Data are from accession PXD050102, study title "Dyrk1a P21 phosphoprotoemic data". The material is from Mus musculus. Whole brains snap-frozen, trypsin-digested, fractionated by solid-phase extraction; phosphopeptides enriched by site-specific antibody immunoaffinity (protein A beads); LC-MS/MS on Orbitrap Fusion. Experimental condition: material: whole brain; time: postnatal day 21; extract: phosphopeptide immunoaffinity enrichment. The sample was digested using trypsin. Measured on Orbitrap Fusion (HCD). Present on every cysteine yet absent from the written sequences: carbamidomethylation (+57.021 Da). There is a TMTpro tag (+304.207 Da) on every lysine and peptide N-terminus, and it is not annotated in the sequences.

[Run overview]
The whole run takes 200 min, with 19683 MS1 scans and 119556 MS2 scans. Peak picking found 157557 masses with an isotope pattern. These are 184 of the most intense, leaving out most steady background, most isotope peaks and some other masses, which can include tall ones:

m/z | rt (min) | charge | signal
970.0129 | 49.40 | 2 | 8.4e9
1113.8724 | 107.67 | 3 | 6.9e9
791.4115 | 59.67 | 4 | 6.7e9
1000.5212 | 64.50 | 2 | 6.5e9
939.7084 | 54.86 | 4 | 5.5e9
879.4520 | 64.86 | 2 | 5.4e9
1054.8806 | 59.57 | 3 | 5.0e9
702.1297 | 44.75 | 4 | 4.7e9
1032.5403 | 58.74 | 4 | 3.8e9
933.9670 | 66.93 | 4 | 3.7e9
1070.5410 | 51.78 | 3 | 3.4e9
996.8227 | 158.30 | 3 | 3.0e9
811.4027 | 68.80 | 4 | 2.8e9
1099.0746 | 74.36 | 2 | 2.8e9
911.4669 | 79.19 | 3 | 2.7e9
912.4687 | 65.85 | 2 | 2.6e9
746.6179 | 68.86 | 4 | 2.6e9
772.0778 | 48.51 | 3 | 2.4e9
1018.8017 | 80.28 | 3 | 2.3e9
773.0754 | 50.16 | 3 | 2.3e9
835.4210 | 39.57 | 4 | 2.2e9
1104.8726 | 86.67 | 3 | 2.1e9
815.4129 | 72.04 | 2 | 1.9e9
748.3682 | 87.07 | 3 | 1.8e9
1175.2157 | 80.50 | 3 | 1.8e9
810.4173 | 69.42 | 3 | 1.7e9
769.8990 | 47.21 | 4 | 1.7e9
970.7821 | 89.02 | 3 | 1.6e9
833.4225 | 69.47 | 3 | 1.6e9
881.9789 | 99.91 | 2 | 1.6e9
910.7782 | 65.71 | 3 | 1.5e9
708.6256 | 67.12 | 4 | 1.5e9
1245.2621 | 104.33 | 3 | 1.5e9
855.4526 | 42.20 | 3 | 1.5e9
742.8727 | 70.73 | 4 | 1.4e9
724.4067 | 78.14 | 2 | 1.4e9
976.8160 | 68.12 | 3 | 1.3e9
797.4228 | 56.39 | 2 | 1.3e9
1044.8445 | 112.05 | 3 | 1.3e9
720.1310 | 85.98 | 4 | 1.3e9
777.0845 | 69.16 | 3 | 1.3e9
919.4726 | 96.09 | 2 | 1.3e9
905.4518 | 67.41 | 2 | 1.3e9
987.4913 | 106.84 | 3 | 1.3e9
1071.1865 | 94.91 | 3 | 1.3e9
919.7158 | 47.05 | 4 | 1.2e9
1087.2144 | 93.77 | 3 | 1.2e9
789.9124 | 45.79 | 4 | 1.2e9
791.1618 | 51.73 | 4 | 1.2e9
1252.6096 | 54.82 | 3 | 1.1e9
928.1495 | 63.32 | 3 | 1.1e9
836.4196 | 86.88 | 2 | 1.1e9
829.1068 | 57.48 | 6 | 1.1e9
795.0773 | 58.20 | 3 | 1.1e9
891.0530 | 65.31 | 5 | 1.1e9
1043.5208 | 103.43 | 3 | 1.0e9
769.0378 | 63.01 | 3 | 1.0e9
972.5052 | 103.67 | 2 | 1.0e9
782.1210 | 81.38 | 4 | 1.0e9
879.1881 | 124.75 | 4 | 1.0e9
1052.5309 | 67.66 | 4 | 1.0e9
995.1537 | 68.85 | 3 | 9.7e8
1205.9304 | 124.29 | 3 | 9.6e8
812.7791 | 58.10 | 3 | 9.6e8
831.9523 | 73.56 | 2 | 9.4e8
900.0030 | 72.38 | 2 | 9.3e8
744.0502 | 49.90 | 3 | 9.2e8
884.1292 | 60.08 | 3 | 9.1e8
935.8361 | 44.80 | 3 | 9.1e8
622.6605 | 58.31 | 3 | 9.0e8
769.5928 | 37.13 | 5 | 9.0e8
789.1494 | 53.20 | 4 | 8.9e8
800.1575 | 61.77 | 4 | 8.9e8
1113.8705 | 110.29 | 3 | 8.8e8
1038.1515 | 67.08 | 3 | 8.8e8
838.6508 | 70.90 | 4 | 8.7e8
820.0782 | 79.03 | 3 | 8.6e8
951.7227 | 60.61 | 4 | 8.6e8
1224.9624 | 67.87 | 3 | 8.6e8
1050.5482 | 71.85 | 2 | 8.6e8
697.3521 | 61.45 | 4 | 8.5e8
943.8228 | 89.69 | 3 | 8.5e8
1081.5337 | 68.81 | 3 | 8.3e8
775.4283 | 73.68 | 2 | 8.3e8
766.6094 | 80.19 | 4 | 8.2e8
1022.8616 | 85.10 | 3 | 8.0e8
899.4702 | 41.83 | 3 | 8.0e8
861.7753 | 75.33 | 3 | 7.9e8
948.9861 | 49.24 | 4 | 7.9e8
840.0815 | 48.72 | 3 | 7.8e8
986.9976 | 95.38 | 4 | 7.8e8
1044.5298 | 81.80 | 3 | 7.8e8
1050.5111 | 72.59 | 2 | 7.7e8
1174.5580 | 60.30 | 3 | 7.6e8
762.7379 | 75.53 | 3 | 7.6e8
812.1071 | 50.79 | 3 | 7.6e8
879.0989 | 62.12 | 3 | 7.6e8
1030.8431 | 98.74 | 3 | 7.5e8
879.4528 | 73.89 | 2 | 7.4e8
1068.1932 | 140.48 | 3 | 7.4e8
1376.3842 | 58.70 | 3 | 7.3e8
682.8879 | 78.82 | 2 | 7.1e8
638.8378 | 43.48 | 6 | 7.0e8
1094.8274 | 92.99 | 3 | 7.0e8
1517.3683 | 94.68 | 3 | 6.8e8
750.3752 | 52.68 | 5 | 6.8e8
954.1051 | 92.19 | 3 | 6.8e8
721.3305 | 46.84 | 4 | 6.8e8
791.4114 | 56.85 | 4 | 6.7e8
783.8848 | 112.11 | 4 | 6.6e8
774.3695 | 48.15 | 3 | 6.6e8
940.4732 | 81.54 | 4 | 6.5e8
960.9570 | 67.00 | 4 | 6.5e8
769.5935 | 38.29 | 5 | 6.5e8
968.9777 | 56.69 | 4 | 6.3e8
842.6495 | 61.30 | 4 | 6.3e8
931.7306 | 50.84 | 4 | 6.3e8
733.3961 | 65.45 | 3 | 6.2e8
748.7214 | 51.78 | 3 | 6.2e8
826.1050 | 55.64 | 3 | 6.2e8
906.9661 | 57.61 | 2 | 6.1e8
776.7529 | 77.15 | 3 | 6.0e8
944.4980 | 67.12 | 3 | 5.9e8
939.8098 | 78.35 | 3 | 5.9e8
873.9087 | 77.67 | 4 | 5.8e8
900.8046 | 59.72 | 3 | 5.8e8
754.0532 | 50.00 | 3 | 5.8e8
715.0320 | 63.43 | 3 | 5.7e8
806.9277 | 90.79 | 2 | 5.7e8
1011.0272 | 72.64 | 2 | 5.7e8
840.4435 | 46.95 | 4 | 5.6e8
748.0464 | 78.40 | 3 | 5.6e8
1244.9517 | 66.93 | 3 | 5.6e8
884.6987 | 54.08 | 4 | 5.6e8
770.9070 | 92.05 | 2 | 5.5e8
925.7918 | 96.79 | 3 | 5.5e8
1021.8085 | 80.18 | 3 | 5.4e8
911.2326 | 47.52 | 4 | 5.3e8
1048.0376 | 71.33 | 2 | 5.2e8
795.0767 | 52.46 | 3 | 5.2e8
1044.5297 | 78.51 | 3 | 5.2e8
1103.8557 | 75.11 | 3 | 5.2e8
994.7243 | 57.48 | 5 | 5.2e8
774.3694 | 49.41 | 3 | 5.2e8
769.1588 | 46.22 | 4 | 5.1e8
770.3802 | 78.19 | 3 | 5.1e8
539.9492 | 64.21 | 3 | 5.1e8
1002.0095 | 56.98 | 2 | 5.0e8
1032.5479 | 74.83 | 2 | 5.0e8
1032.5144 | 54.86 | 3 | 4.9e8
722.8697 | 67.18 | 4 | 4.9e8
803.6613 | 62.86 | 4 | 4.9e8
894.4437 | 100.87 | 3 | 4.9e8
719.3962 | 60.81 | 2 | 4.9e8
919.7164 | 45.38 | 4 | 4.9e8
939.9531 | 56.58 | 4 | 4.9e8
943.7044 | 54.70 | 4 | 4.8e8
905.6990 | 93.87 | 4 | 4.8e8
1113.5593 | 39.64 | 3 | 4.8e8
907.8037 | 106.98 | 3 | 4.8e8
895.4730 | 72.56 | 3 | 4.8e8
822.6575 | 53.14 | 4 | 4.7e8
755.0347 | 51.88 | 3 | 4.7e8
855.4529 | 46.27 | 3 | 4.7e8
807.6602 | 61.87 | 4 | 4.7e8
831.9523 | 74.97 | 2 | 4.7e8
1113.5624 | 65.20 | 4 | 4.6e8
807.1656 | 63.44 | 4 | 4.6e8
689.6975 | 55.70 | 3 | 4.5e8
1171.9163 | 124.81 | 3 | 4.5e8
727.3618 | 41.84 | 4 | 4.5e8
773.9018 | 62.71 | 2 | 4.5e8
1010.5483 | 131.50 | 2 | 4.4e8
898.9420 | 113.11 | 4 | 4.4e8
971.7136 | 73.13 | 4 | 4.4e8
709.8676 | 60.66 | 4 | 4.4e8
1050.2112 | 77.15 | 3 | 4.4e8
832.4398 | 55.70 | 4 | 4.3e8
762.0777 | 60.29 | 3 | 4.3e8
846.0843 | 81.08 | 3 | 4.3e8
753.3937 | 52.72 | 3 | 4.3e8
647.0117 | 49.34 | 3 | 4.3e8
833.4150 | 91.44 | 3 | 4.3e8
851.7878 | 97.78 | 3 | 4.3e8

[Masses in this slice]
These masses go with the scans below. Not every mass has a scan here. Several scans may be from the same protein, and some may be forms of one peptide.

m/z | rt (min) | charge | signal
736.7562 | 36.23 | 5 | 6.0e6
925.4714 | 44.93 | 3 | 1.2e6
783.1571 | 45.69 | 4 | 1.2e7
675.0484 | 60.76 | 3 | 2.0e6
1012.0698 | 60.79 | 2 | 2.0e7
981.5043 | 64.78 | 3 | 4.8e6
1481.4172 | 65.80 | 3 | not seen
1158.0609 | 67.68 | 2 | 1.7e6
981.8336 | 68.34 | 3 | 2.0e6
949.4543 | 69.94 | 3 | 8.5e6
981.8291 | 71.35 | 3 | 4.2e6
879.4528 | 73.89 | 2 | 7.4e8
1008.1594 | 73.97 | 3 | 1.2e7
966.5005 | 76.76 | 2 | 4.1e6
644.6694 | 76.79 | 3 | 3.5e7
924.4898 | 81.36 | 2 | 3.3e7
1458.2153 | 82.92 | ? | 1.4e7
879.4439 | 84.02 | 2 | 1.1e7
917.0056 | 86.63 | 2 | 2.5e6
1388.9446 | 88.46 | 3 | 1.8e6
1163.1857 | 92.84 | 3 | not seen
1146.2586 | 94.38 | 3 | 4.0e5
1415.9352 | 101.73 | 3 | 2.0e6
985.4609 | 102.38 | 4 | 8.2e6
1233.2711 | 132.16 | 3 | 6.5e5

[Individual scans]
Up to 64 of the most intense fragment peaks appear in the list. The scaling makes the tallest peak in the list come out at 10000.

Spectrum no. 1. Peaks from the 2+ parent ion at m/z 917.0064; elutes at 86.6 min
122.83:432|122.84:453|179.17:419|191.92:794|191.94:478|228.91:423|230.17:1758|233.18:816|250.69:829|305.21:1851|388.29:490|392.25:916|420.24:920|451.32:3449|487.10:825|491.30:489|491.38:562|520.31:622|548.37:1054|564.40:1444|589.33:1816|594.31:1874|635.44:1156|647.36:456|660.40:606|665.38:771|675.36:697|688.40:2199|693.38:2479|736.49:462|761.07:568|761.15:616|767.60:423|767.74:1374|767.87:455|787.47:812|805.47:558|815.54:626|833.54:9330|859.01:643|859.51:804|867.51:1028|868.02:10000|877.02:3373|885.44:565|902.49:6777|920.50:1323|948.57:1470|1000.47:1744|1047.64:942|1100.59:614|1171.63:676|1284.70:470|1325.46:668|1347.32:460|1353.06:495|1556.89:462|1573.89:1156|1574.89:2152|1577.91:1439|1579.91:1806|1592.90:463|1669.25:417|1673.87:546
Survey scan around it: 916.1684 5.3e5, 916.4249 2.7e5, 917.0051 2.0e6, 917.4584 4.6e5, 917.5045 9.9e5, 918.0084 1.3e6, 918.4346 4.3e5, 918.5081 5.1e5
Peak identities: 451.32 y1; 564.40 y2; 635.44 y3; 736.49 y4; 833.54 y5; 948.57 y6; 1047.64 y7; 392.25 b1; 520.31 b2; 885.44 b5; 1000.47 b6; 815.54 y5-H2O; 589.33 b3-H3PO4; 688.40 b4-H3PO4; 787.47 b5-H3PO4; 902.49 b6-H3PO4; 1100.59 b8-H3PO4; 1171.63 b9-H3PO4; 868.02 prec-H3PO4++; 305.21 whole tag
Proposed sequence: SQS(+79.97)VVDPTALK, near certain
Protein: Clavesin-2 (Clvs2, Q8BG92)

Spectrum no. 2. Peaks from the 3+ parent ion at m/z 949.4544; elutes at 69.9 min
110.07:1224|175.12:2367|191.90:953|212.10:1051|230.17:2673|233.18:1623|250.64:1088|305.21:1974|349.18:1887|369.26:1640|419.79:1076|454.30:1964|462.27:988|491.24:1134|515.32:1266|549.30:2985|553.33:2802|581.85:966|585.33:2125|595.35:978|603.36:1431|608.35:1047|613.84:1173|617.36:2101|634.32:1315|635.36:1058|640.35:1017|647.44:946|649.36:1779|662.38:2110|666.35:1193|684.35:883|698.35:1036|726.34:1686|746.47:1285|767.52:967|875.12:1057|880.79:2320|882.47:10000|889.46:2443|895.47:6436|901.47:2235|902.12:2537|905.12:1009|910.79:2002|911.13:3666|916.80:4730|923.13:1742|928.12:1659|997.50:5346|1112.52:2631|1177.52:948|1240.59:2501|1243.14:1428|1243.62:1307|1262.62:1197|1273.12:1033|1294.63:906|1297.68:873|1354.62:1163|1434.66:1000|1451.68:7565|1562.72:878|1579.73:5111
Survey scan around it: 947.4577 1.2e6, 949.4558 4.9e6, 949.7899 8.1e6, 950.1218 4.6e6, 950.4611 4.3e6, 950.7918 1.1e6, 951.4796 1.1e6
Peak identities: 175.12 y1; 349.18 y3; 462.27 y4; 549.30 y5; 662.38 y6; 882.47 y8; 997.50 y9; 1112.52 y10; 1240.59 y11; 1354.62 y12; 1451.68 y13; 726.34 y13++; 1579.73 y15; 369.26 b1++; 419.79 b2++; 634.32 b5++; 698.35 b7++; 1434.66 y13-NH3; 1562.72 y15-NH3; 454.30 b3-H3PO4++; 585.33 b5-H3PO4++; 613.84 b6-H3PO4++; 649.36 b7-H3PO4++; 916.80 prec-H3PO4+++; 928.12 prec-CH4SO+++; 212.10 internal PN; 305.21 whole tag
Proposed sequence: KTS(+79.97)M(+15.99)DGAPNQDDGYLSLSSR, very likely
Protein: Neuron navigator 2 (Nav2, V9GXT3)

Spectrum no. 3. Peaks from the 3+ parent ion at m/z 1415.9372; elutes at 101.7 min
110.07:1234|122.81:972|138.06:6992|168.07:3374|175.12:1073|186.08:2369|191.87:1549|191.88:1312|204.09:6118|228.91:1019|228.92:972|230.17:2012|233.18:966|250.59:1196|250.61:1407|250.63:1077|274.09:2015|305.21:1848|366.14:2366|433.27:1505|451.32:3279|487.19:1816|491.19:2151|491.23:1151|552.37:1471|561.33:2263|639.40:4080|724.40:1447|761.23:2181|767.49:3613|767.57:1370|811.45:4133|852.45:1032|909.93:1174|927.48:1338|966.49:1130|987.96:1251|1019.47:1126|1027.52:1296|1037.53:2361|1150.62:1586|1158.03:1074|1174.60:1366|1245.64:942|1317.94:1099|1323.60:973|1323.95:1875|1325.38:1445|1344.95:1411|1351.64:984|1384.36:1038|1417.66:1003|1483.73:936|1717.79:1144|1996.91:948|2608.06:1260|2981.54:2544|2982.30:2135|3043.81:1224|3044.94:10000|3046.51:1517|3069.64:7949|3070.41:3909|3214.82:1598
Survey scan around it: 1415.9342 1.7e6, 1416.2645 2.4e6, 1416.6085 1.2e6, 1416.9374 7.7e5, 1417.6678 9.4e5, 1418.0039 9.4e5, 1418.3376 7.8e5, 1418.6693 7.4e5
Peak identities: 451.32 y1; 552.37 y2; 639.40 y3; 811.45 y5; 1027.52 y7; 1174.60 y8; 1245.64 y9; 1717.79 y13; 433.27 b1; 561.33 b2; 724.40 b3; 852.45 b4; 966.49 b5; 1037.53 b6; 1150.62 b7; 366.14 internal ALT(+79.97); 110.07 imm H; 305.21 whole tag
Proposed sequence: QQYQNALT(+79.97)ACHM(+15.99)DSSPQS(+79.97)PDMEAFTDGDSTK picked at isotope +1, toss-up; alternatively QQYQNALTACHM(+15.99)DSS(+79.97)PQS(+79.97)PDMEAFTDGDSTK picked at isotope +1, long shot; alternatively QQYQNALT(+79.97)ACHM(+15.99)DSS(+79.97)PQSPDMEAFTDGDSTK picked at isotope +1, long shot; alternatively QQYQNALTACHM(+15.99)DS(+79.97)SPQS(+79.97)PDMEAFTDGDSTK picked at isotope +1, long shot
Positional isomers that this scan does not fully resolve.
Protein: Metal transporter CNNM1 (Cnnm1, Q0GA42)

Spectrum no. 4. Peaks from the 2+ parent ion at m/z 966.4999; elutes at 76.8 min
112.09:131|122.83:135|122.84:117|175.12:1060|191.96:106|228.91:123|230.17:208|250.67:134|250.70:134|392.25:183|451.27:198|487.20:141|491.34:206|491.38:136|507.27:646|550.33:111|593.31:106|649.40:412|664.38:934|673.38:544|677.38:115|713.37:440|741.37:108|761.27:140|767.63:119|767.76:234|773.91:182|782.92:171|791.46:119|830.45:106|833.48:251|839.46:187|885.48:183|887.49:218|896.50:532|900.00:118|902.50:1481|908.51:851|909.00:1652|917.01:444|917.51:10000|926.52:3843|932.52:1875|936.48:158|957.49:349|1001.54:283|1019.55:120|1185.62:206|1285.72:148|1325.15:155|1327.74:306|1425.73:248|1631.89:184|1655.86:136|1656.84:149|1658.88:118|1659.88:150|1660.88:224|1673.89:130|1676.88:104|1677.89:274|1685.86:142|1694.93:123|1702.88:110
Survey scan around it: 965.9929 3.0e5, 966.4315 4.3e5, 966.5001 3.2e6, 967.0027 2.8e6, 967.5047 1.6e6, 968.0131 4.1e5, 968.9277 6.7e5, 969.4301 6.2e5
Peak identities: 175.12 y1; 451.27 y3; 550.33 y4; 649.40 y5; 932.52 y8; 1425.73 y12; 713.37 y12++; 392.25 b1; 507.27 b2; 677.38 b4; 833.48 b5; 741.37 b11++; 1001.54 y9-H3PO4; 1327.74 y12-H3PO4; 664.38 y12-H3PO4++; 902.50 b6-H3PO4; 1185.62 b9-H3PO4; 593.31 b9-H3PO4++; 773.91 b12-H3PO4++; 830.45 b13-H3PO4++; 917.51 prec-H3PO4++; 957.49 prec-H2O++; 112.09 imm R-NH3
Proposed sequence: SDGLRS(+79.97)PGEVVYLR, near certain
Protein: Metal transporter CNNM1 (Cnnm1, Q0GA42)

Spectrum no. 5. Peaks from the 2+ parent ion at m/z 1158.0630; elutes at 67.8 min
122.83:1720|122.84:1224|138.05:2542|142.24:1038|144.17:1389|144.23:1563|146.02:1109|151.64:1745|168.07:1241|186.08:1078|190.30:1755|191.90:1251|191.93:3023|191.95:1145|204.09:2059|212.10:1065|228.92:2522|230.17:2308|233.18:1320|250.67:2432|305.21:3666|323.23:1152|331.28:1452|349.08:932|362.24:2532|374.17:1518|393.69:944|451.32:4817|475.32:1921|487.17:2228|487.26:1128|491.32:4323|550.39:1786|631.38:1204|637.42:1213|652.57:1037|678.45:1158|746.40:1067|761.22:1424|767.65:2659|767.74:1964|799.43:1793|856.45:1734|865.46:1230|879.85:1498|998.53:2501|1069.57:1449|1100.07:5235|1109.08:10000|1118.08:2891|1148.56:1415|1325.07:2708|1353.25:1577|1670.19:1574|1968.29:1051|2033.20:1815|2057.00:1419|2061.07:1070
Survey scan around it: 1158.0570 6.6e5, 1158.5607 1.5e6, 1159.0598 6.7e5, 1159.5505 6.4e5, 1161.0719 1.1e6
Peak identities: 451.32 y1; 550.39 y2; 637.42 y3; 998.53 y6; 1069.57 y7; 362.24 b1; 475.32 b2; 631.38 b4-H3PO4; 746.40 b5-H3PO4; 1109.08 prec-H3PO4++; 305.21 whole tag
Proposed sequence: GISS(+79.97)DSESVASCNSVK, toss-up; alternatively GIS(+79.97)SDSESVASCNSVK, long shot; alternatively GISSDS(+79.97)ESVASCNSVK, long shot; alternatively GISSDSES(+79.97)VASCNSVK, long shot
Positional isomers that this scan does not fully resolve.
Protein: Neuron navigator 2 (Nav2, V9GXT3)

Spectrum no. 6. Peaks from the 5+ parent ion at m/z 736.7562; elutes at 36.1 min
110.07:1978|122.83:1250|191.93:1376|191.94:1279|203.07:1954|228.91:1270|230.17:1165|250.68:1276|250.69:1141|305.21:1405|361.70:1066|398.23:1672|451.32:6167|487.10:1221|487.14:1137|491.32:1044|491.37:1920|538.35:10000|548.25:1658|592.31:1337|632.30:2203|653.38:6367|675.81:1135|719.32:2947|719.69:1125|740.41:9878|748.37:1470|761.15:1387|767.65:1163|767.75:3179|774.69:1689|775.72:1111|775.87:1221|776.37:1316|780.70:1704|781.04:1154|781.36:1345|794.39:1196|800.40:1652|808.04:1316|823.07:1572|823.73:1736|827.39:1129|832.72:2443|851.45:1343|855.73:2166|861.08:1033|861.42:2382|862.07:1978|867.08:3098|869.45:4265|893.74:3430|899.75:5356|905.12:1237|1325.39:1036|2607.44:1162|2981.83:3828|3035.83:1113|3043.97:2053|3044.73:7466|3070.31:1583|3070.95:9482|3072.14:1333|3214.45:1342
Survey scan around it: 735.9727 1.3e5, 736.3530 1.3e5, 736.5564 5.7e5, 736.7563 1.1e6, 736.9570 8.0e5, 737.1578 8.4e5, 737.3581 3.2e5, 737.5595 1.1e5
Peak identities: 451.32 y1; 538.35 y2; 653.38 y3; 740.41 y4; 869.45 y5; 548.25 b6++; 780.70 b19+++; 832.72 b21+++; 361.70 y4-H2O++; 851.45 y5-H2O; 861.42 y14-NH3++; 398.23 b4-H3PO4++; 592.31 b8-H3PO4++; 632.30 b8-H2O++; 675.81 b9-H2O++; 719.32 b10-H2O++; 775.87 b11-H2O++; 203.07 internal SD; 110.07 imm H; 305.21 whole tag; 776.37 b11-H2O++ isotope
Proposed sequence: RQHS(+79.97)SDSVSSINSATSHSSVGSN(+0.98)IESDSK, toss-up; alternatively RQHS(+79.97)SDSVSSINSATSHSSVGSNIESDSK picked at isotope +1, long shot; alternatively RQHS(+79.97)SDSVSSIN(+0.98)SATSHSSVGSNIESDSK, long shot
Either deamidation, or the instrument picked a heavier isotope.
Protein: Neuron navigator 2 (Nav2, V9GXT3)

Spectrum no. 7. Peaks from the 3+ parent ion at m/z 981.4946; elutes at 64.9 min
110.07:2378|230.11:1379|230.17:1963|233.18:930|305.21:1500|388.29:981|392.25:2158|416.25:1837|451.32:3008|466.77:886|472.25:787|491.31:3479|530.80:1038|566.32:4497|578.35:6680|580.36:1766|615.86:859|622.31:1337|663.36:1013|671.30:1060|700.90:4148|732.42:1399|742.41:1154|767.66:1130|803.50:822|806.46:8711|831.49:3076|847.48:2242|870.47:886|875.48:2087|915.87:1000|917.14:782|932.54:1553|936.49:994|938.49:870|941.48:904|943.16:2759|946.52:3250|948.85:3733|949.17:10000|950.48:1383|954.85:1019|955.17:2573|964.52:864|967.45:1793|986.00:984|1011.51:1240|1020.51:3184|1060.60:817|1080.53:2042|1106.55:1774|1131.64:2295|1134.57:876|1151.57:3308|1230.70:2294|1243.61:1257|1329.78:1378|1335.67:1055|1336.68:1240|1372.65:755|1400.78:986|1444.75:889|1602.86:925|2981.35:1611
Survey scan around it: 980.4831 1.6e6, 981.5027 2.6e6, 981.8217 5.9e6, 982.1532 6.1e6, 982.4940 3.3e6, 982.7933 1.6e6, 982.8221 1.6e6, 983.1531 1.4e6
Peak identities: 472.25 y4; 1400.78 y10; 700.90 y10++; 663.36 b3; 967.45 b6; 1080.53 b7; 1151.57 b8; 742.41 y11-H3PO4++; 847.48 y13-H3PO4++; 1444.75 b11-H3PO4; 948.85 prec-H3PO4+++; 305.21 whole tag
Proposed sequence: TQESCGIAPLT(+79.97)PSQSPKPEAR, very likely
Protein: Heat shock 70 kDa protein 12B (Hspa12b, Q9CZJ2)

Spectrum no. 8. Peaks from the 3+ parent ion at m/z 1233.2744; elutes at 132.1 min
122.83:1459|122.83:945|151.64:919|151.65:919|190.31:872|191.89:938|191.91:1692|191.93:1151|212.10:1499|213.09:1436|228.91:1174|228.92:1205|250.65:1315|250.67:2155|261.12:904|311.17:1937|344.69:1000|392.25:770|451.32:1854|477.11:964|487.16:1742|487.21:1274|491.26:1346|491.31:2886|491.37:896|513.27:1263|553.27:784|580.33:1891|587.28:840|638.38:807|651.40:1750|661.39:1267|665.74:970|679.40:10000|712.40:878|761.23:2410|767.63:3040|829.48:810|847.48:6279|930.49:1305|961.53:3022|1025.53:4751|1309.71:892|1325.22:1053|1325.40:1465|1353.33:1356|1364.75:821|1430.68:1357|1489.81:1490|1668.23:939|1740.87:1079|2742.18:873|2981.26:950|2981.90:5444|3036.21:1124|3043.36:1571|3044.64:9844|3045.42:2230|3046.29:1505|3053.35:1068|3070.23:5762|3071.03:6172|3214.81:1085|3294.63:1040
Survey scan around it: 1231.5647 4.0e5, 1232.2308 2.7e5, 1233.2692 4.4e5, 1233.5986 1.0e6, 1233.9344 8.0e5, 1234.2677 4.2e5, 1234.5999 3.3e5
Peak identities: 451.32 y1; 712.40 y3; 1025.53 y6; 513.27 y6++; 1430.68 y9; 392.25 b1; 580.33 b3; 679.40 b4; 847.48 b6; 961.53 y6-CH4SO; 661.39 b4-H2O; 829.48 b6-H2O; 651.40 a4; 311.17 internal PNV; 587.28 internal PNVFE
Proposed sequence: STSVPAPYISVT(+79.97)PDASPNVFEEPESNM(+15.99)K, long shot; alternatively STSVPAPYIS(+79.97)VTPDASPNVFEEPESNM(+15.99)K, long shot; alternatively STSVPAPYISVTPDAS(+79.97)PNVFEEPESNM(+15.99)K, long shot
Positional isomers that this scan does not fully resolve.
Protein: E3 ubiquitin-protein ligase MYCBP2 (Mycbp2, Q7TPH6)

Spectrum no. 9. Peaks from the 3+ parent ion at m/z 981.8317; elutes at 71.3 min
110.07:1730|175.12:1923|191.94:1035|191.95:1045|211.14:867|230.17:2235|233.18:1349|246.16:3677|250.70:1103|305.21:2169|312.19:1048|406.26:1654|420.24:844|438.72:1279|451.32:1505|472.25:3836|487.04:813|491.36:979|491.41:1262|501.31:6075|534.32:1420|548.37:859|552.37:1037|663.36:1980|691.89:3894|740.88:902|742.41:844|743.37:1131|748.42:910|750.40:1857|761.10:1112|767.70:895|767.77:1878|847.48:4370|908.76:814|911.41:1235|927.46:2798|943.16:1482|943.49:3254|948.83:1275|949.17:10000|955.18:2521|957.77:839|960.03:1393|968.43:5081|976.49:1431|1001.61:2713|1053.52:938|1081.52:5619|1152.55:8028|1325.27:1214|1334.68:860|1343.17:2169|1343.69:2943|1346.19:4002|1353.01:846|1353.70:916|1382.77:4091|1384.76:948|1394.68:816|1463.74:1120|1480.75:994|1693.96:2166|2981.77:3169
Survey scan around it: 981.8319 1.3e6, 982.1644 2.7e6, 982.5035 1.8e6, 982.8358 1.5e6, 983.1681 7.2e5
Peak identities: 175.12 y1; 246.16 y2; 472.25 y4; 1001.61 y6; 501.31 y6++; 1480.75 y10; 740.88 y10++; 406.26 b1; 911.41 b5; 968.43 b6; 1081.52 b7; 1152.55 b8; 1463.74 b11; 1382.77 y10-H3PO4; 691.89 y10-H3PO4++; 742.41 y11-H3PO4++; 1693.96 y13-H3PO4; 847.48 y13-H3PO4++; 1053.52 a7; 949.17 prec-H3PO4+++; 211.14 internal PL; 312.19 internal PLT; 305.21 whole tag
Proposed sequence: TQ(+0.98)ESCGIAPLTPS(+79.97)QSPKPEAR, very likely
Protein: Heat shock 70 kDa protein 12B (Hspa12b, Q9CZJ2)

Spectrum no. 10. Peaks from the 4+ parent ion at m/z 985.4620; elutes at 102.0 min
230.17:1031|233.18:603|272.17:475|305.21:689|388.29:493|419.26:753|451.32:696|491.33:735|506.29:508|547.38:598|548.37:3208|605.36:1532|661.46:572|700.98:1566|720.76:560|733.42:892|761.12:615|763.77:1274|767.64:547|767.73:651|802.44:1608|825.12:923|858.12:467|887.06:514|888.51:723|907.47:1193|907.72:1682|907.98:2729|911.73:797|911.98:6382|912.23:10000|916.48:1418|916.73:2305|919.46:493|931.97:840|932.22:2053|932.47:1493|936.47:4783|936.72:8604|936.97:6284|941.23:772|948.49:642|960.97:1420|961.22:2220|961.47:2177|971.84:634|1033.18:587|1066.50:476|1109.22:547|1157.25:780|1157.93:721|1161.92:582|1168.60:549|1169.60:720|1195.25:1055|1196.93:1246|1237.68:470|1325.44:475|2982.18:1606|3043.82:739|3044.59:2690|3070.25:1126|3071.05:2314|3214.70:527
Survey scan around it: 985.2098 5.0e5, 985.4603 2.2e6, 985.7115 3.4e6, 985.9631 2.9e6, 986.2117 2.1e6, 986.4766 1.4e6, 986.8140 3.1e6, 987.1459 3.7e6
Peak identities: 451.32 y1; 548.37 y2; 661.46 y3; 547.38 y4++; 700.98 y7++; 887.06 y10++; 720.76 y13+++; 763.77 y14+++; 419.26 b1; 506.29 b2; 605.36 b3; 733.42 b4; 802.44 b5-H3PO4; 960.97 prec-H3PO4++++; 305.21 whole tag; 961.22 prec-H3PO4++++ isotope; 961.47 prec-H3PO4++++ 2nd isotope
Proposed sequence: NSVQS(+79.97)GES(+79.97)DS(+79.97)DEEEESREPPIKLPK, likely; alternatively NSVQS(+79.97)GES(+79.97)DSDEEEES(+79.97)REPPIKLPK, long shot; alternatively NSVQS(+79.97)GESDS(+79.97)DEEEES(+79.97)REPPIKLPK, long shot
Positional isomers that this scan does not fully resolve.
Protein: E3 ubiquitin-protein ligase MYCBP2 (Mycbp2, Q7TPH6)

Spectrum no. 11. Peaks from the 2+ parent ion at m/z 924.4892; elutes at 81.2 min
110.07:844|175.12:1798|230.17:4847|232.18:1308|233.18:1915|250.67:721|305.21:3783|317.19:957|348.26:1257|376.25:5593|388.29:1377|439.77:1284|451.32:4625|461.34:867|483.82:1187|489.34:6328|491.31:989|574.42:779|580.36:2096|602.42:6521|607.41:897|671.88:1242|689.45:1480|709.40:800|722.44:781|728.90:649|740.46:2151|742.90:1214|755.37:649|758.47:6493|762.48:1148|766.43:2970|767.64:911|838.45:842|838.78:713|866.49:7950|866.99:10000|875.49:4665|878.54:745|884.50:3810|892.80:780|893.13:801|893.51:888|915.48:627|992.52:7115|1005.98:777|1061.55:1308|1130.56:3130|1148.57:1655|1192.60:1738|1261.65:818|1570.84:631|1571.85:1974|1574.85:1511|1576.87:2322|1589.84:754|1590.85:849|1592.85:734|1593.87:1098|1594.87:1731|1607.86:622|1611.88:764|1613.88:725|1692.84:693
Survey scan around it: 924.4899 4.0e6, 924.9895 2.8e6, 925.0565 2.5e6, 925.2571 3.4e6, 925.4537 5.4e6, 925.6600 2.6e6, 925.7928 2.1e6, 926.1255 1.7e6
Peak identities: 451.32 y1; 580.36 y2; 709.40 y3; 766.43 y4; 992.52 y6; 376.25 b1; 489.34 b2; 602.42 b3; 689.45 b4; 1061.55 y7-H3PO4; 1148.57 y8-H3PO4; 1261.65 y9-H3PO4; 758.47 b5-H3PO4; 838.45 b5-H2O; 348.26 a1; 461.34 a2; 574.42 a3; 875.49 prec-H3PO4++; 915.48 prec-H2O++; 305.21 whole tag
Proposed sequence: ALLSS(+79.97)PEGEEK, near certain
Protein: E3 ubiquitin-protein ligase MYCBP2 (Mycbp2, Q7TPH6)

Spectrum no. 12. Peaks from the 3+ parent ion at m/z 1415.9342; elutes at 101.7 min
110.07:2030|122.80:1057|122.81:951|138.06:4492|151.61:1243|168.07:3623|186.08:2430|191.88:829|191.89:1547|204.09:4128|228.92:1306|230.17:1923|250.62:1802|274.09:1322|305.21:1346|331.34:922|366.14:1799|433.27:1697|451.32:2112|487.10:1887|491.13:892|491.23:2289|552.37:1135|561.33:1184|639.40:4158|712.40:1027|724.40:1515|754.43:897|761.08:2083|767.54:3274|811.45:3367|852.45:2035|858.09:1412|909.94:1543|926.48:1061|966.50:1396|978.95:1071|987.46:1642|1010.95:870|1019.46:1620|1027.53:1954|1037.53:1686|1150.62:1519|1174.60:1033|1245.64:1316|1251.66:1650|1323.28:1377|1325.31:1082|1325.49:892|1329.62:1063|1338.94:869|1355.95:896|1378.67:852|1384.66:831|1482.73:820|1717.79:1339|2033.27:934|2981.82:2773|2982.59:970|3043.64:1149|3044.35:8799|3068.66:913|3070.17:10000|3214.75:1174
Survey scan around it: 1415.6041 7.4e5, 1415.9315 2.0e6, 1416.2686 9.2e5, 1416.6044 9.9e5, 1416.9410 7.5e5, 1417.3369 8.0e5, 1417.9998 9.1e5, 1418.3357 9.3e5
Peak identities: 451.32 y1; 552.37 y2; 639.40 y3; 754.43 y4; 811.45 y5; 926.48 y6; 1027.53 y7; 1174.60 y8; 1245.64 y9; 1717.79 y13; 433.27 b1; 561.33 b2; 724.40 b3; 852.45 b4; 966.50 b5; 1037.53 b6; 1150.62 b7; 1251.66 b8; 1482.73 b10; 1019.46 b15-H3PO4++; 110.07 imm H; 305.21 whole tag
Proposed sequence: QQYQNALTACHM(+15.99)DSS(+79.97)PQS(+79.97)PDMEAFTDGDSTK picked at isotope +1, likely; alternatively QQYQNALTACHM(+15.99)DS(+79.97)SPQS(+79.97)PDMEAFTDGDSTK picked at isotope +1, long shot
Positional isomers that this scan does not fully resolve.
Protein: Metal transporter CNNM1 (Cnnm1, Q0GA42)

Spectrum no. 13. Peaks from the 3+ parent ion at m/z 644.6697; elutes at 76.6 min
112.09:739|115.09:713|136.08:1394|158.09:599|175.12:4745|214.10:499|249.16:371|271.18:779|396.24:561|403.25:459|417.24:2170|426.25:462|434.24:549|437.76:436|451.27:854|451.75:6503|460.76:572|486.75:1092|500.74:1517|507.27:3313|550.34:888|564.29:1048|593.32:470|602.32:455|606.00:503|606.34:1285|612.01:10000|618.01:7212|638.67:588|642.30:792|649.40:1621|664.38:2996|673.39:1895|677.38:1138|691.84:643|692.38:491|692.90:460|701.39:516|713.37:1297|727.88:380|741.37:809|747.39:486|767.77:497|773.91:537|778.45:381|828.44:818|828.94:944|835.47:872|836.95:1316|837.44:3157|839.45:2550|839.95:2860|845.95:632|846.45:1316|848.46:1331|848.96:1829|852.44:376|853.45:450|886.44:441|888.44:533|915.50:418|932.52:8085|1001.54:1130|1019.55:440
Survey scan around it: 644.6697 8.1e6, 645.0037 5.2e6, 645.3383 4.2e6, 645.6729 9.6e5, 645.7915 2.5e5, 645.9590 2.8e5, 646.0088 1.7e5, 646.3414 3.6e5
Same neutral mass as scan 4, in a different charge state and at about the same time. Recurring here: that scan's b4, b11++, y1, y3, y4, y5, y8 and y12++.
Peak identities: 175.12 y1; 451.27 y3; 550.34 y4; 649.40 y5; 778.45 y6; 835.47 y7; 932.52 y8; 713.37 y12++; 507.27 b2; 564.29 b3; 677.38 b4; 417.24 b5++; 500.74 b6++; 642.30 b9++; 691.84 b10++; 741.37 b11++; 158.09 y1-NH3; 271.18 y2-NH3; 434.24 y3-NH3; 915.50 y8-NH3; 1001.54 y9-H3PO4; 664.38 y12-H3PO4++; 451.75 b6-H3PO4++; 593.32 b9-H3PO4++; 692.38 b11-H3PO4++; 773.91 b12-H3PO4++; 612.01 prec-H3PO4+++; 638.67 prec-H2O+++; 112.09 imm R-NH3; 136.08 imm Y
Proposed sequence: SDGLRS(+79.97)PGEVVYLR, near certain
Protein: Metal transporter CNNM1 (Cnnm1, Q0GA42)

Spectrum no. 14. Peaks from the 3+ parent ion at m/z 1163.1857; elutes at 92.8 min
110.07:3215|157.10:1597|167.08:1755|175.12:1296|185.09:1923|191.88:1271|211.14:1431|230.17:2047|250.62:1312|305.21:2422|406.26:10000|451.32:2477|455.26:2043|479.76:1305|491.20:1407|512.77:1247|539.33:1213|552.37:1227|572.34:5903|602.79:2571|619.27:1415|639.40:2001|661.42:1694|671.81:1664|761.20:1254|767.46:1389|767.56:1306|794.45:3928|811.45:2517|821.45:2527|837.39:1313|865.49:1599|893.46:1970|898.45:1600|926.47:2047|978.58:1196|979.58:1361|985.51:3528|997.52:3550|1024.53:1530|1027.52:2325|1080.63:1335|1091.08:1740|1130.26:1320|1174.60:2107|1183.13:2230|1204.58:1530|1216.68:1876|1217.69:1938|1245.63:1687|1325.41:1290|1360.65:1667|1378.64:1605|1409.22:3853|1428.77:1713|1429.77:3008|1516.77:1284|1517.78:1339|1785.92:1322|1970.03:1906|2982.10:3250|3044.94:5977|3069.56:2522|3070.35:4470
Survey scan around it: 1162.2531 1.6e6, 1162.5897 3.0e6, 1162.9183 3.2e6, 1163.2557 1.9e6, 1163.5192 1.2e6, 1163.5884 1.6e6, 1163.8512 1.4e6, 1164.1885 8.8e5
Peak identities: 451.32 y1; 552.37 y2; 639.40 y3; 811.45 y5; 926.47 y6; 1027.52 y7; 1174.60 y8; 1245.63 y9; 661.42 b4; 821.45 b5; 479.76 b6++; 1204.58 b8; 602.79 b8++; 1378.64 b10; 110.07 imm H; 305.21 whole tag
Proposed sequence: ALTACHMDSSPQS(+79.97)PDMEAFTDGDSTK, very likely; alternatively ALTACHMDSS(+79.97)PQSPDMEAFTDGDSTK, long shot
Positional isomers that this scan does not fully resolve.
Protein: Metal transporter CNNM1 (Cnnm1, Q0GA42)

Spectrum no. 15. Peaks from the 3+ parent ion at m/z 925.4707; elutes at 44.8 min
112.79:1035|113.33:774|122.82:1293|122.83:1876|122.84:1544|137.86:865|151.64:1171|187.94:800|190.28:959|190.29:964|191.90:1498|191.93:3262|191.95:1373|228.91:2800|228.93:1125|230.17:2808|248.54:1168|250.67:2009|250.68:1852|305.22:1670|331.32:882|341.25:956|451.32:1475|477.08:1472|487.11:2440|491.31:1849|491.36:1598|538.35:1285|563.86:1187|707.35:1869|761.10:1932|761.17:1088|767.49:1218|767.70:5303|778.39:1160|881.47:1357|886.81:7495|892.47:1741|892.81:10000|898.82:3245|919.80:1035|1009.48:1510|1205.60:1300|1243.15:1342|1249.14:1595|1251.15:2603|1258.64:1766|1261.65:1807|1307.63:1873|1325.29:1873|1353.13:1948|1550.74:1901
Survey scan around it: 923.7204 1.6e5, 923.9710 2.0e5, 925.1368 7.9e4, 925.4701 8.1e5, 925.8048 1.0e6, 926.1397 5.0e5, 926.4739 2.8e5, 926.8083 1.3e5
Peak identities: 451.32 y1; 538.35 y2; 707.35 b4; 778.39 b5; 1009.48 b8; 1205.60 b10; 563.86 y5-H3PO4++; 892.81 prec-H3PO4+++; 919.80 prec-NH3+++; 305.22 whole tag
Proposed sequence: ADSEASSGPVTEDKSS(+79.97)SK, toss-up; alternatively ADSEASSGPVTEDKS(+79.97)SSK, long shot
Positional isomers that this scan does not fully resolve.
Protein: SLIT-ROBO Rho GTPase-activating protein 1 (Srgap1, Q91Z69)

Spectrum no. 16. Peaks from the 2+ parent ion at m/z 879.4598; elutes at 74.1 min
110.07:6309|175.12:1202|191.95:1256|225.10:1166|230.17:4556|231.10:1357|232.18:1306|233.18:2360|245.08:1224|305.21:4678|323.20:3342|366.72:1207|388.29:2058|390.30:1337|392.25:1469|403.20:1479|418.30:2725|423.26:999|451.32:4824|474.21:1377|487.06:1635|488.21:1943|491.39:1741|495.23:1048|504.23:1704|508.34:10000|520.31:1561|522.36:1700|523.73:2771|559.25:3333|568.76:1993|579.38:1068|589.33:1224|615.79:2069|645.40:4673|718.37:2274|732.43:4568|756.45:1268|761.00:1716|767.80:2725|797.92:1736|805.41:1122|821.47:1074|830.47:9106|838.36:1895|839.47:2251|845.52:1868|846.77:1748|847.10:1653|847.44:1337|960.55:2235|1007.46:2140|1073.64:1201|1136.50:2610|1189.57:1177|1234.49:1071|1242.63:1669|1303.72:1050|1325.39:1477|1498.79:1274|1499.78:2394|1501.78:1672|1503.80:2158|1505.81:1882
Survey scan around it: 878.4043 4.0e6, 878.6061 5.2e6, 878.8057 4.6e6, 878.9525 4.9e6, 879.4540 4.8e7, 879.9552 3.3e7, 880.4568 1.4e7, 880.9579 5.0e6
Peak identities: 451.32 y1; 522.36 y2; 756.45 y4; 418.30 b1; 1242.63 y9-H3PO4; 390.30 a1; 830.47 prec-H3PO4++; 305.21 whole tag
Proposed sequence: ISNS(+79.97)SEFSAK, toss-up; alternatively ISNSS(+79.97)EFSAK, long shot; alternatively IS(+79.97)NSSEFSAK, long shot
Positional isomers that this scan does not fully resolve.
Protein: Pleckstrin and Sec7 domain containing 3 (Psd3, Q8C0E9)

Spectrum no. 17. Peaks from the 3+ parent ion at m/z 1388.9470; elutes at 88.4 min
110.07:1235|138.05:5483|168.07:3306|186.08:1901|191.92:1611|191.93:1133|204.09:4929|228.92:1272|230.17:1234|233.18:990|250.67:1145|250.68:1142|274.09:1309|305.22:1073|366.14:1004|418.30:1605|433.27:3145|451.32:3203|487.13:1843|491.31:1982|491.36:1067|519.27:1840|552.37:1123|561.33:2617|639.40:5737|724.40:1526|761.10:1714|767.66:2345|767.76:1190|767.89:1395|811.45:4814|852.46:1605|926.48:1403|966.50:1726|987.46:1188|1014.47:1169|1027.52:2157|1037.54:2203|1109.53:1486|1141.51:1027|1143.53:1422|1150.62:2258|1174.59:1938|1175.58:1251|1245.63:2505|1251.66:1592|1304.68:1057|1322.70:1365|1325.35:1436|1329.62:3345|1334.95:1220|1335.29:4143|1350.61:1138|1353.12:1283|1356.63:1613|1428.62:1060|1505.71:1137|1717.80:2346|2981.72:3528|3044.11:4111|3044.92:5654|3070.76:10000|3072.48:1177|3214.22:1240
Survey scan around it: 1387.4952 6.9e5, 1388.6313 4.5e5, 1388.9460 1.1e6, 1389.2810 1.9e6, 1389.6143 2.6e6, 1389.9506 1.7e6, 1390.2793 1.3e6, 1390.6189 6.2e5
Peak identities: 451.32 y1; 552.37 y2; 639.40 y3; 811.45 y5; 926.48 y6; 1027.52 y7; 1174.59 y8; 1245.63 y9; 1505.71 y11; 1717.80 y13; 433.27 b1; 561.33 b2; 724.40 b3; 852.46 b4; 966.50 b5; 1037.54 b6; 1150.62 b7; 1251.66 b8; 1322.70 b9; 1304.68 b9-H2O; 110.07 imm H; 305.22 whole tag
Proposed sequence: QQYQNALTACHM(+15.99)DSSPQS(+79.97)PDMEAFTDGDSTK, toss-up; alternatively QQYQNALTACHM(+15.99)DSS(+79.97)PQSPDMEAFTDGDSTK, toss-up; alternatively QQYQNALTACHM(+15.99)DS(+79.97)SPQSPDMEAFTDGDSTK, long shot
Positional isomers that this scan does not fully resolve.
Protein: Metal transporter CNNM1 (Cnnm1, Q0GA42)

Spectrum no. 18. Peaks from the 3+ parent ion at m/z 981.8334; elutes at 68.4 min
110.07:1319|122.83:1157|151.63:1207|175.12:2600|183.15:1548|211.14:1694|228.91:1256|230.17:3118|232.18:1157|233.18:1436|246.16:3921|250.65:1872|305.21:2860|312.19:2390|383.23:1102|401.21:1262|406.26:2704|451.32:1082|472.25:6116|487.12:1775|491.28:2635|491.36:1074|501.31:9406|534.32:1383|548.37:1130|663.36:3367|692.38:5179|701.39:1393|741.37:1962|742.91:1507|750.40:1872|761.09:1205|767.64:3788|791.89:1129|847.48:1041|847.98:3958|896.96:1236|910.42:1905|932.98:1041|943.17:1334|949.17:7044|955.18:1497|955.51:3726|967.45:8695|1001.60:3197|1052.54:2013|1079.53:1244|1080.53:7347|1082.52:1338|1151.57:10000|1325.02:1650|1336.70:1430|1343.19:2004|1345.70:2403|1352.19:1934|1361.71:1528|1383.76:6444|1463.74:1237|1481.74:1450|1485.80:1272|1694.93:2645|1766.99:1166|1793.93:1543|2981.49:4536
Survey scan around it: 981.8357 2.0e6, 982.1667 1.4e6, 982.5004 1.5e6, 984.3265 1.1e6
Same precursor as scan 9, but 3 min earlier. A modification may sit on another residue here, which would move the fragments between the two sites. Shared peaks include that scan's b1, y1, y2, y4, y6 and y6++.
Peak identities: 175.12 y1; 246.16 y2; 472.25 y4; 1001.60 y6; 501.31 y6++; 1481.74 y10; 741.37 y10++; 791.89 y11++; 896.96 y13++; 406.26 b1; 534.32 b2; 663.36 b3; 750.40 b4; 910.42 b5; 967.45 b6; 1080.53 b7; 1151.57 b8; 1361.71 b10; 1383.76 y10-H3PO4; 692.38 y10-H3PO4++; 742.91 y11-H3PO4++; 1694.93 y13-H3PO4; 847.98 y13-H3PO4++; 1052.54 a7; 949.17 prec-H3PO4+++; 183.15 internal PL-CO; 211.14 internal PL; 312.19 internal PLT; 383.23 internal APLT; 305.21 whole tag
Proposed sequence: TQESCGIAPLTPS(+79.97)Q(+0.98)SPKPEAR, very likely
Protein: Heat shock 70 kDa protein 12B (Hspa12b, Q9CZJ2)

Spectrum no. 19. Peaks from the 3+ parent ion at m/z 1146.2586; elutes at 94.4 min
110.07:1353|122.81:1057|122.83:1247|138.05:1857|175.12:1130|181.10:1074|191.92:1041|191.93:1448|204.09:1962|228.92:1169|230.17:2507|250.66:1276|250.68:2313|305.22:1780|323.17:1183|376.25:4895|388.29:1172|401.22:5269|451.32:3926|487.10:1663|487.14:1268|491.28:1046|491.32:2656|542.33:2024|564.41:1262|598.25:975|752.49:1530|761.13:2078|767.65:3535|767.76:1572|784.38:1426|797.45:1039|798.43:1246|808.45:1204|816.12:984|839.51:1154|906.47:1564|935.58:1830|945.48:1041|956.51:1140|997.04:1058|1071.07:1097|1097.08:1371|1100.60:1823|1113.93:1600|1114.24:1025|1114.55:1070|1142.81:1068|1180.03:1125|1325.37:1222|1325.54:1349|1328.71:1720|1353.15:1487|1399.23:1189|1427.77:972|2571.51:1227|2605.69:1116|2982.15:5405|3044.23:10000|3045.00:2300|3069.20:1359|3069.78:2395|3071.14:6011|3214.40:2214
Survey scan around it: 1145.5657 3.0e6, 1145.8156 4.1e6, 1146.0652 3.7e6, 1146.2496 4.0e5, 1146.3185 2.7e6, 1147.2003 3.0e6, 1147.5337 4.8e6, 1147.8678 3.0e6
Peak identities: 451.32 y1; 564.41 y2; 752.49 y4; 839.51 y5; 1100.60 y7; 1328.71 y9; 1427.77 y10; 997.04 y15++; 376.25 b1; 542.33 b3-H3PO4; 798.43 b12-H3PO4++; 906.47 b14-H3PO4++; 110.07 imm H; 305.22 whole tag
Proposed sequence: APS(+79.97)PHVVQENLHSEVVEVCTSSTLK picked at isotope +1, very likely
Protein: E3 ubiquitin-protein ligase MYCBP2 (Mycbp2, Q7TPH6)

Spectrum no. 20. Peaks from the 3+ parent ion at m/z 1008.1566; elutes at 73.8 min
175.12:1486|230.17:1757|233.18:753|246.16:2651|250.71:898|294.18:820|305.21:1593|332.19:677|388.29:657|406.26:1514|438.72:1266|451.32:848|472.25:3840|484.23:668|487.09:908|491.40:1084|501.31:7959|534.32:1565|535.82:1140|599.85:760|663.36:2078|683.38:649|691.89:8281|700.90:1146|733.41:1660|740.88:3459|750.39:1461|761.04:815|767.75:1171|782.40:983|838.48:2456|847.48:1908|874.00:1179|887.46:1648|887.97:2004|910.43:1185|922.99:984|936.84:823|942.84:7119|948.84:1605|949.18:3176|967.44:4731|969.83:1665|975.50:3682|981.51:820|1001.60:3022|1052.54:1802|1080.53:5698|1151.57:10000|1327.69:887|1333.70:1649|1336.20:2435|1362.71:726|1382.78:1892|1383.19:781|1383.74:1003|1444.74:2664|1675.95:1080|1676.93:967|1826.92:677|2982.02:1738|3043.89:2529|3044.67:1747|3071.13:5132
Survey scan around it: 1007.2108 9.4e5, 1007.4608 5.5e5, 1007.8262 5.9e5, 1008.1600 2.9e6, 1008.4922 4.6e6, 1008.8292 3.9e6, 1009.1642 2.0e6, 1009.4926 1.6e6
Against scan 7, this peptide measures about 79.99 Da heavier. The peaks in common include that scan's b3, b6, b7, b8 and y4. Shifted by that mass, divided by the ion's charge: scan 7's y10++ to 740.88.
Peak identities: 175.12 y1; 246.16 y2; 472.25 y4; 1001.60 y6; 501.31 y6++; 740.88 y10++; 406.26 b1; 534.32 b2; 663.36 b3; 750.39 b4; 910.43 b5; 967.44 b6; 1080.53 b7; 1151.57 b8; 535.82 y7-H3PO4++; 599.85 y8-H3PO4++; 1382.78 y10-H3PO4; 691.89 y10-H3PO4++; 782.40 y11-H3PO4++; 887.46 y13-H3PO4++; 922.99 y14-H3PO4++; 1444.74 b11-H3PO4; 1052.54 a7; 975.50 prec-H3PO4+++; 305.21 whole tag; 887.97 y13-H3PO4++ isotope
Proposed sequence: TQESCGIAPLT(+79.97)PSQS(+79.97)PKPEAR, near certain
Protein: Heat shock 70 kDa protein 12B (Hspa12b, Q9CZJ2)

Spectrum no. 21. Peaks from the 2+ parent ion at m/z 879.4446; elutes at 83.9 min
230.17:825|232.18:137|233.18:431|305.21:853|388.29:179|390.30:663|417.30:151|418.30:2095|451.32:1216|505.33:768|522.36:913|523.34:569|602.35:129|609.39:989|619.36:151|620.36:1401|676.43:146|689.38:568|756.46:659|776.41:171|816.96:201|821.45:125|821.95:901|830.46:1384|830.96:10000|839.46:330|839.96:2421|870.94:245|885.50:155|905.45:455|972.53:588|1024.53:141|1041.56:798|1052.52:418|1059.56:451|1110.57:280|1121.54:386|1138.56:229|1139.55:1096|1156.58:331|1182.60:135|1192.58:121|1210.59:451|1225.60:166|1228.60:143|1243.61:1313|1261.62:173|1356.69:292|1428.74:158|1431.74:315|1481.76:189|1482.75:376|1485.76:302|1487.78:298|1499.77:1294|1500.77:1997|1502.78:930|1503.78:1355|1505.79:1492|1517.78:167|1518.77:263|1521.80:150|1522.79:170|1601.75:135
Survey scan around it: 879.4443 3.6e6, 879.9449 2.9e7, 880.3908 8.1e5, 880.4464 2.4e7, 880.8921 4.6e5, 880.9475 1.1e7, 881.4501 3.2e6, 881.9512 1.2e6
Peak identities: 451.32 y1; 522.36 y2; 609.39 y3; 756.46 y4; 885.50 y5; 972.53 y6; 418.30 b1; 505.33 b2; 1041.56 y7-H3PO4; 602.35 b3-NH3; 1138.56 b8-H3PO4; 390.30 a1; 830.46 prec-H3PO4++; 870.94 prec-NH3++; 305.21 whole tag
Proposed sequence: ISNS(+79.97)SEFSAK, likely; alternatively IS(+79.97)NSSEFSAK, long shot; alternatively ISNSS(+79.97)EFSAK, long shot
Positional isomers that this scan does not fully resolve.
Protein: Pleckstrin and Sec7 domain containing 3 (Psd3, Q8C0E9)

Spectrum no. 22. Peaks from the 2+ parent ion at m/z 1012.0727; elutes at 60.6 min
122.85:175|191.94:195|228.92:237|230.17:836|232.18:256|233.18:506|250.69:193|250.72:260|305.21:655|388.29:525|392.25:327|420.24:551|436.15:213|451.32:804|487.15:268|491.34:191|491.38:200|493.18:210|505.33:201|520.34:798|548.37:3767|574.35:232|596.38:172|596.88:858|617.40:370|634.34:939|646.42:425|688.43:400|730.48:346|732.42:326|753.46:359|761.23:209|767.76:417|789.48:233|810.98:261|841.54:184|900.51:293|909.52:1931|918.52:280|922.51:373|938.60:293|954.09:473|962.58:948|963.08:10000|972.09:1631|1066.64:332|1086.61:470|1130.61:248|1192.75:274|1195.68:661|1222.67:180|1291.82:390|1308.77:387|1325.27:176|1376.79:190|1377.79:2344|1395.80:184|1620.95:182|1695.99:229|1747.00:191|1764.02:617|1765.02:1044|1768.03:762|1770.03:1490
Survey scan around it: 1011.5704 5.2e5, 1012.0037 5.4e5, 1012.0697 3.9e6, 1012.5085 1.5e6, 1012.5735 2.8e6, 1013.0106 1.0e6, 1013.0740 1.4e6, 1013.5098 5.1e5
Peak identities: 451.32 y1; 548.37 y2; 420.24 b1; 634.34 b3; 1066.64 b4; 1195.68 b5; 1308.77 b6; 617.40 y3-H3PO4; 730.48 y4-H3PO4; 1291.82 y6-H3PO4; 646.42 y6-H3PO4++; 753.46 y8-H3PO4++; 1377.79 b7-H3PO4; 392.25 a1; 963.08 prec-H3PO4++; 305.21 whole tag
Proposed sequence: DVDKELS(+79.97)PK, near certain
Protein: Clavesin-2 (Clvs2, Q8BG92)

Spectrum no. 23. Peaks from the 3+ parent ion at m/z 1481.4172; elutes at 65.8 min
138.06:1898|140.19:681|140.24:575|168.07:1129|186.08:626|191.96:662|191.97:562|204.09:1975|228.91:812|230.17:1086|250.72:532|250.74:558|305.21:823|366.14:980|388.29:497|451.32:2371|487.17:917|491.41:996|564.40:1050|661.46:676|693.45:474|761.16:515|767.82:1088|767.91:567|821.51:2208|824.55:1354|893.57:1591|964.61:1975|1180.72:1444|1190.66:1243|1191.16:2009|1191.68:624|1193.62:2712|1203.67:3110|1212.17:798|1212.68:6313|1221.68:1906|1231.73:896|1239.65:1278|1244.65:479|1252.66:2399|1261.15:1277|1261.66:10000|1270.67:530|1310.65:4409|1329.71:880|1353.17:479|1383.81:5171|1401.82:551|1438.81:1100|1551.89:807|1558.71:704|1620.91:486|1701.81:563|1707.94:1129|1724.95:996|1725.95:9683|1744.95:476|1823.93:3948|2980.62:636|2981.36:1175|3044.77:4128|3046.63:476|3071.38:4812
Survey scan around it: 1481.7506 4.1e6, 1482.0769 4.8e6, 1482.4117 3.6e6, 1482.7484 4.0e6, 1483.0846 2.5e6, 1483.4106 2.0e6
Peak identities: none
Proposed sequence: none found

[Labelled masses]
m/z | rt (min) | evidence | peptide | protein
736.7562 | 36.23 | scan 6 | RQHS(+79.97)SDSVSSINSATSHSSVGSN(+0.98)IESDSK (uncertain) | Nav2
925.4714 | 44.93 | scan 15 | ADSEASSGPVTEDKSS(+79.97)SK (site uncertain) | Srgap1
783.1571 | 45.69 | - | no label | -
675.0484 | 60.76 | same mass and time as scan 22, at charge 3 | DVDKELS(+79.97)PK | Clvs2
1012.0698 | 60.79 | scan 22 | DVDKELS(+79.97)PK | Clvs2
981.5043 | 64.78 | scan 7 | TQESCGIAPLT(+79.97)PSQSPKPEAR | Hspa12b
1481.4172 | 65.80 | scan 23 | no label | -
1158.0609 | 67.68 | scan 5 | GISS(+79.97)DSESVASCNSVK (site uncertain) | Nav2
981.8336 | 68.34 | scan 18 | TQESCGIAPLTPS(+79.97)Q(+0.98)SPKPEAR | Hspa12b
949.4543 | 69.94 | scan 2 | KTS(+79.97)M(+15.99)DGAPNQDDGYLSLSSR | Nav2
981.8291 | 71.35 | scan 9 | TQ(+0.98)ESCGIAPLTPS(+79.97)QSPKPEAR | Hspa12b
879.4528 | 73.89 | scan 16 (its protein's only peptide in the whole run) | ISNS(+79.97)SEFSAK (site uncertain) | Psd3 (rests on one peptide)
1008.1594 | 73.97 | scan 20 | TQESCGIAPLT(+79.97)PSQS(+79.97)PKPEAR | Hspa12b
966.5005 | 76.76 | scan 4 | SDGLRS(+79.97)PGEVVYLR | Cnnm1
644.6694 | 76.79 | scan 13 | SDGLRS(+79.97)PGEVVYLR | Cnnm1
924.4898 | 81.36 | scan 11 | ALLSS(+79.97)PEGEEK | Mycbp2
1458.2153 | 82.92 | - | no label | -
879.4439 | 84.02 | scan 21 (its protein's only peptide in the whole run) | ISNS(+79.97)SEFSAK (site uncertain) | Psd3 (rests on one peptide)
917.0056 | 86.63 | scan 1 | SQS(+79.97)VVDPTALK | Clvs2
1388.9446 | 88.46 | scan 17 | QQYQNALTACHM(+15.99)DSSPQS(+79.97)PDMEAFTDGDSTK (site uncertain) | Cnnm1
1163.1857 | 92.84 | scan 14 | ALTACHMDSSPQS(+79.97)PDMEAFTDGDSTK (site uncertain) | Cnnm1
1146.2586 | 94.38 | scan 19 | APS(+79.97)PHVVQENLHSEVVEVCTSSTLK picked at isotope +1 | Mycbp2
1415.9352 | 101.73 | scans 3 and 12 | QQYQNALTACHM(+15.99)DSS(+79.97)PQS(+79.97)PDMEAFTDGDSTK picked at isotope +1 (site uncertain) | Cnnm1
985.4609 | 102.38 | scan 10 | NSVQS(+79.97)GES(+79.97)DS(+79.97)DEEEESREPPIKLPK (site uncertain) | Mycbp2
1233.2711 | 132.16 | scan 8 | STSVPAPYISVT(+79.97)PDASPNVFEEPESNM(+15.99)K (site uncertain) | Mycbp2

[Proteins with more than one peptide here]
- Scans 1 and 22: 2 peptides of Clavesin-2 (Clvs2, Q8BG92). These scans cover residues 287-295 and 300-310 of its 327 residues.
- Scans 2, 5 and 6: 3 peptides of Neuron navigator 2 (Nav2, V9GXT3). These scans cover residues 1110-1129, 1198-1213 and 1679-1707 of its 2371 residues.
- Scans 3, 4, 12, 13, 14 and 17: 3 peptides of Metal transporter CNNM1 (Cnnm1, Q0GA42). These scans cover residues 784-814 and 845-858 of its 951 residues.
- Scans 8, 10, 11 and 19: 4 peptides of E3 ubiquitin-protein ligase MYCBP2 (Mycbp2, Q7TPH6). These scans cover residues 174-198, 2990-3014, 3496-3523 and 3999-4009 of its 4749 residues.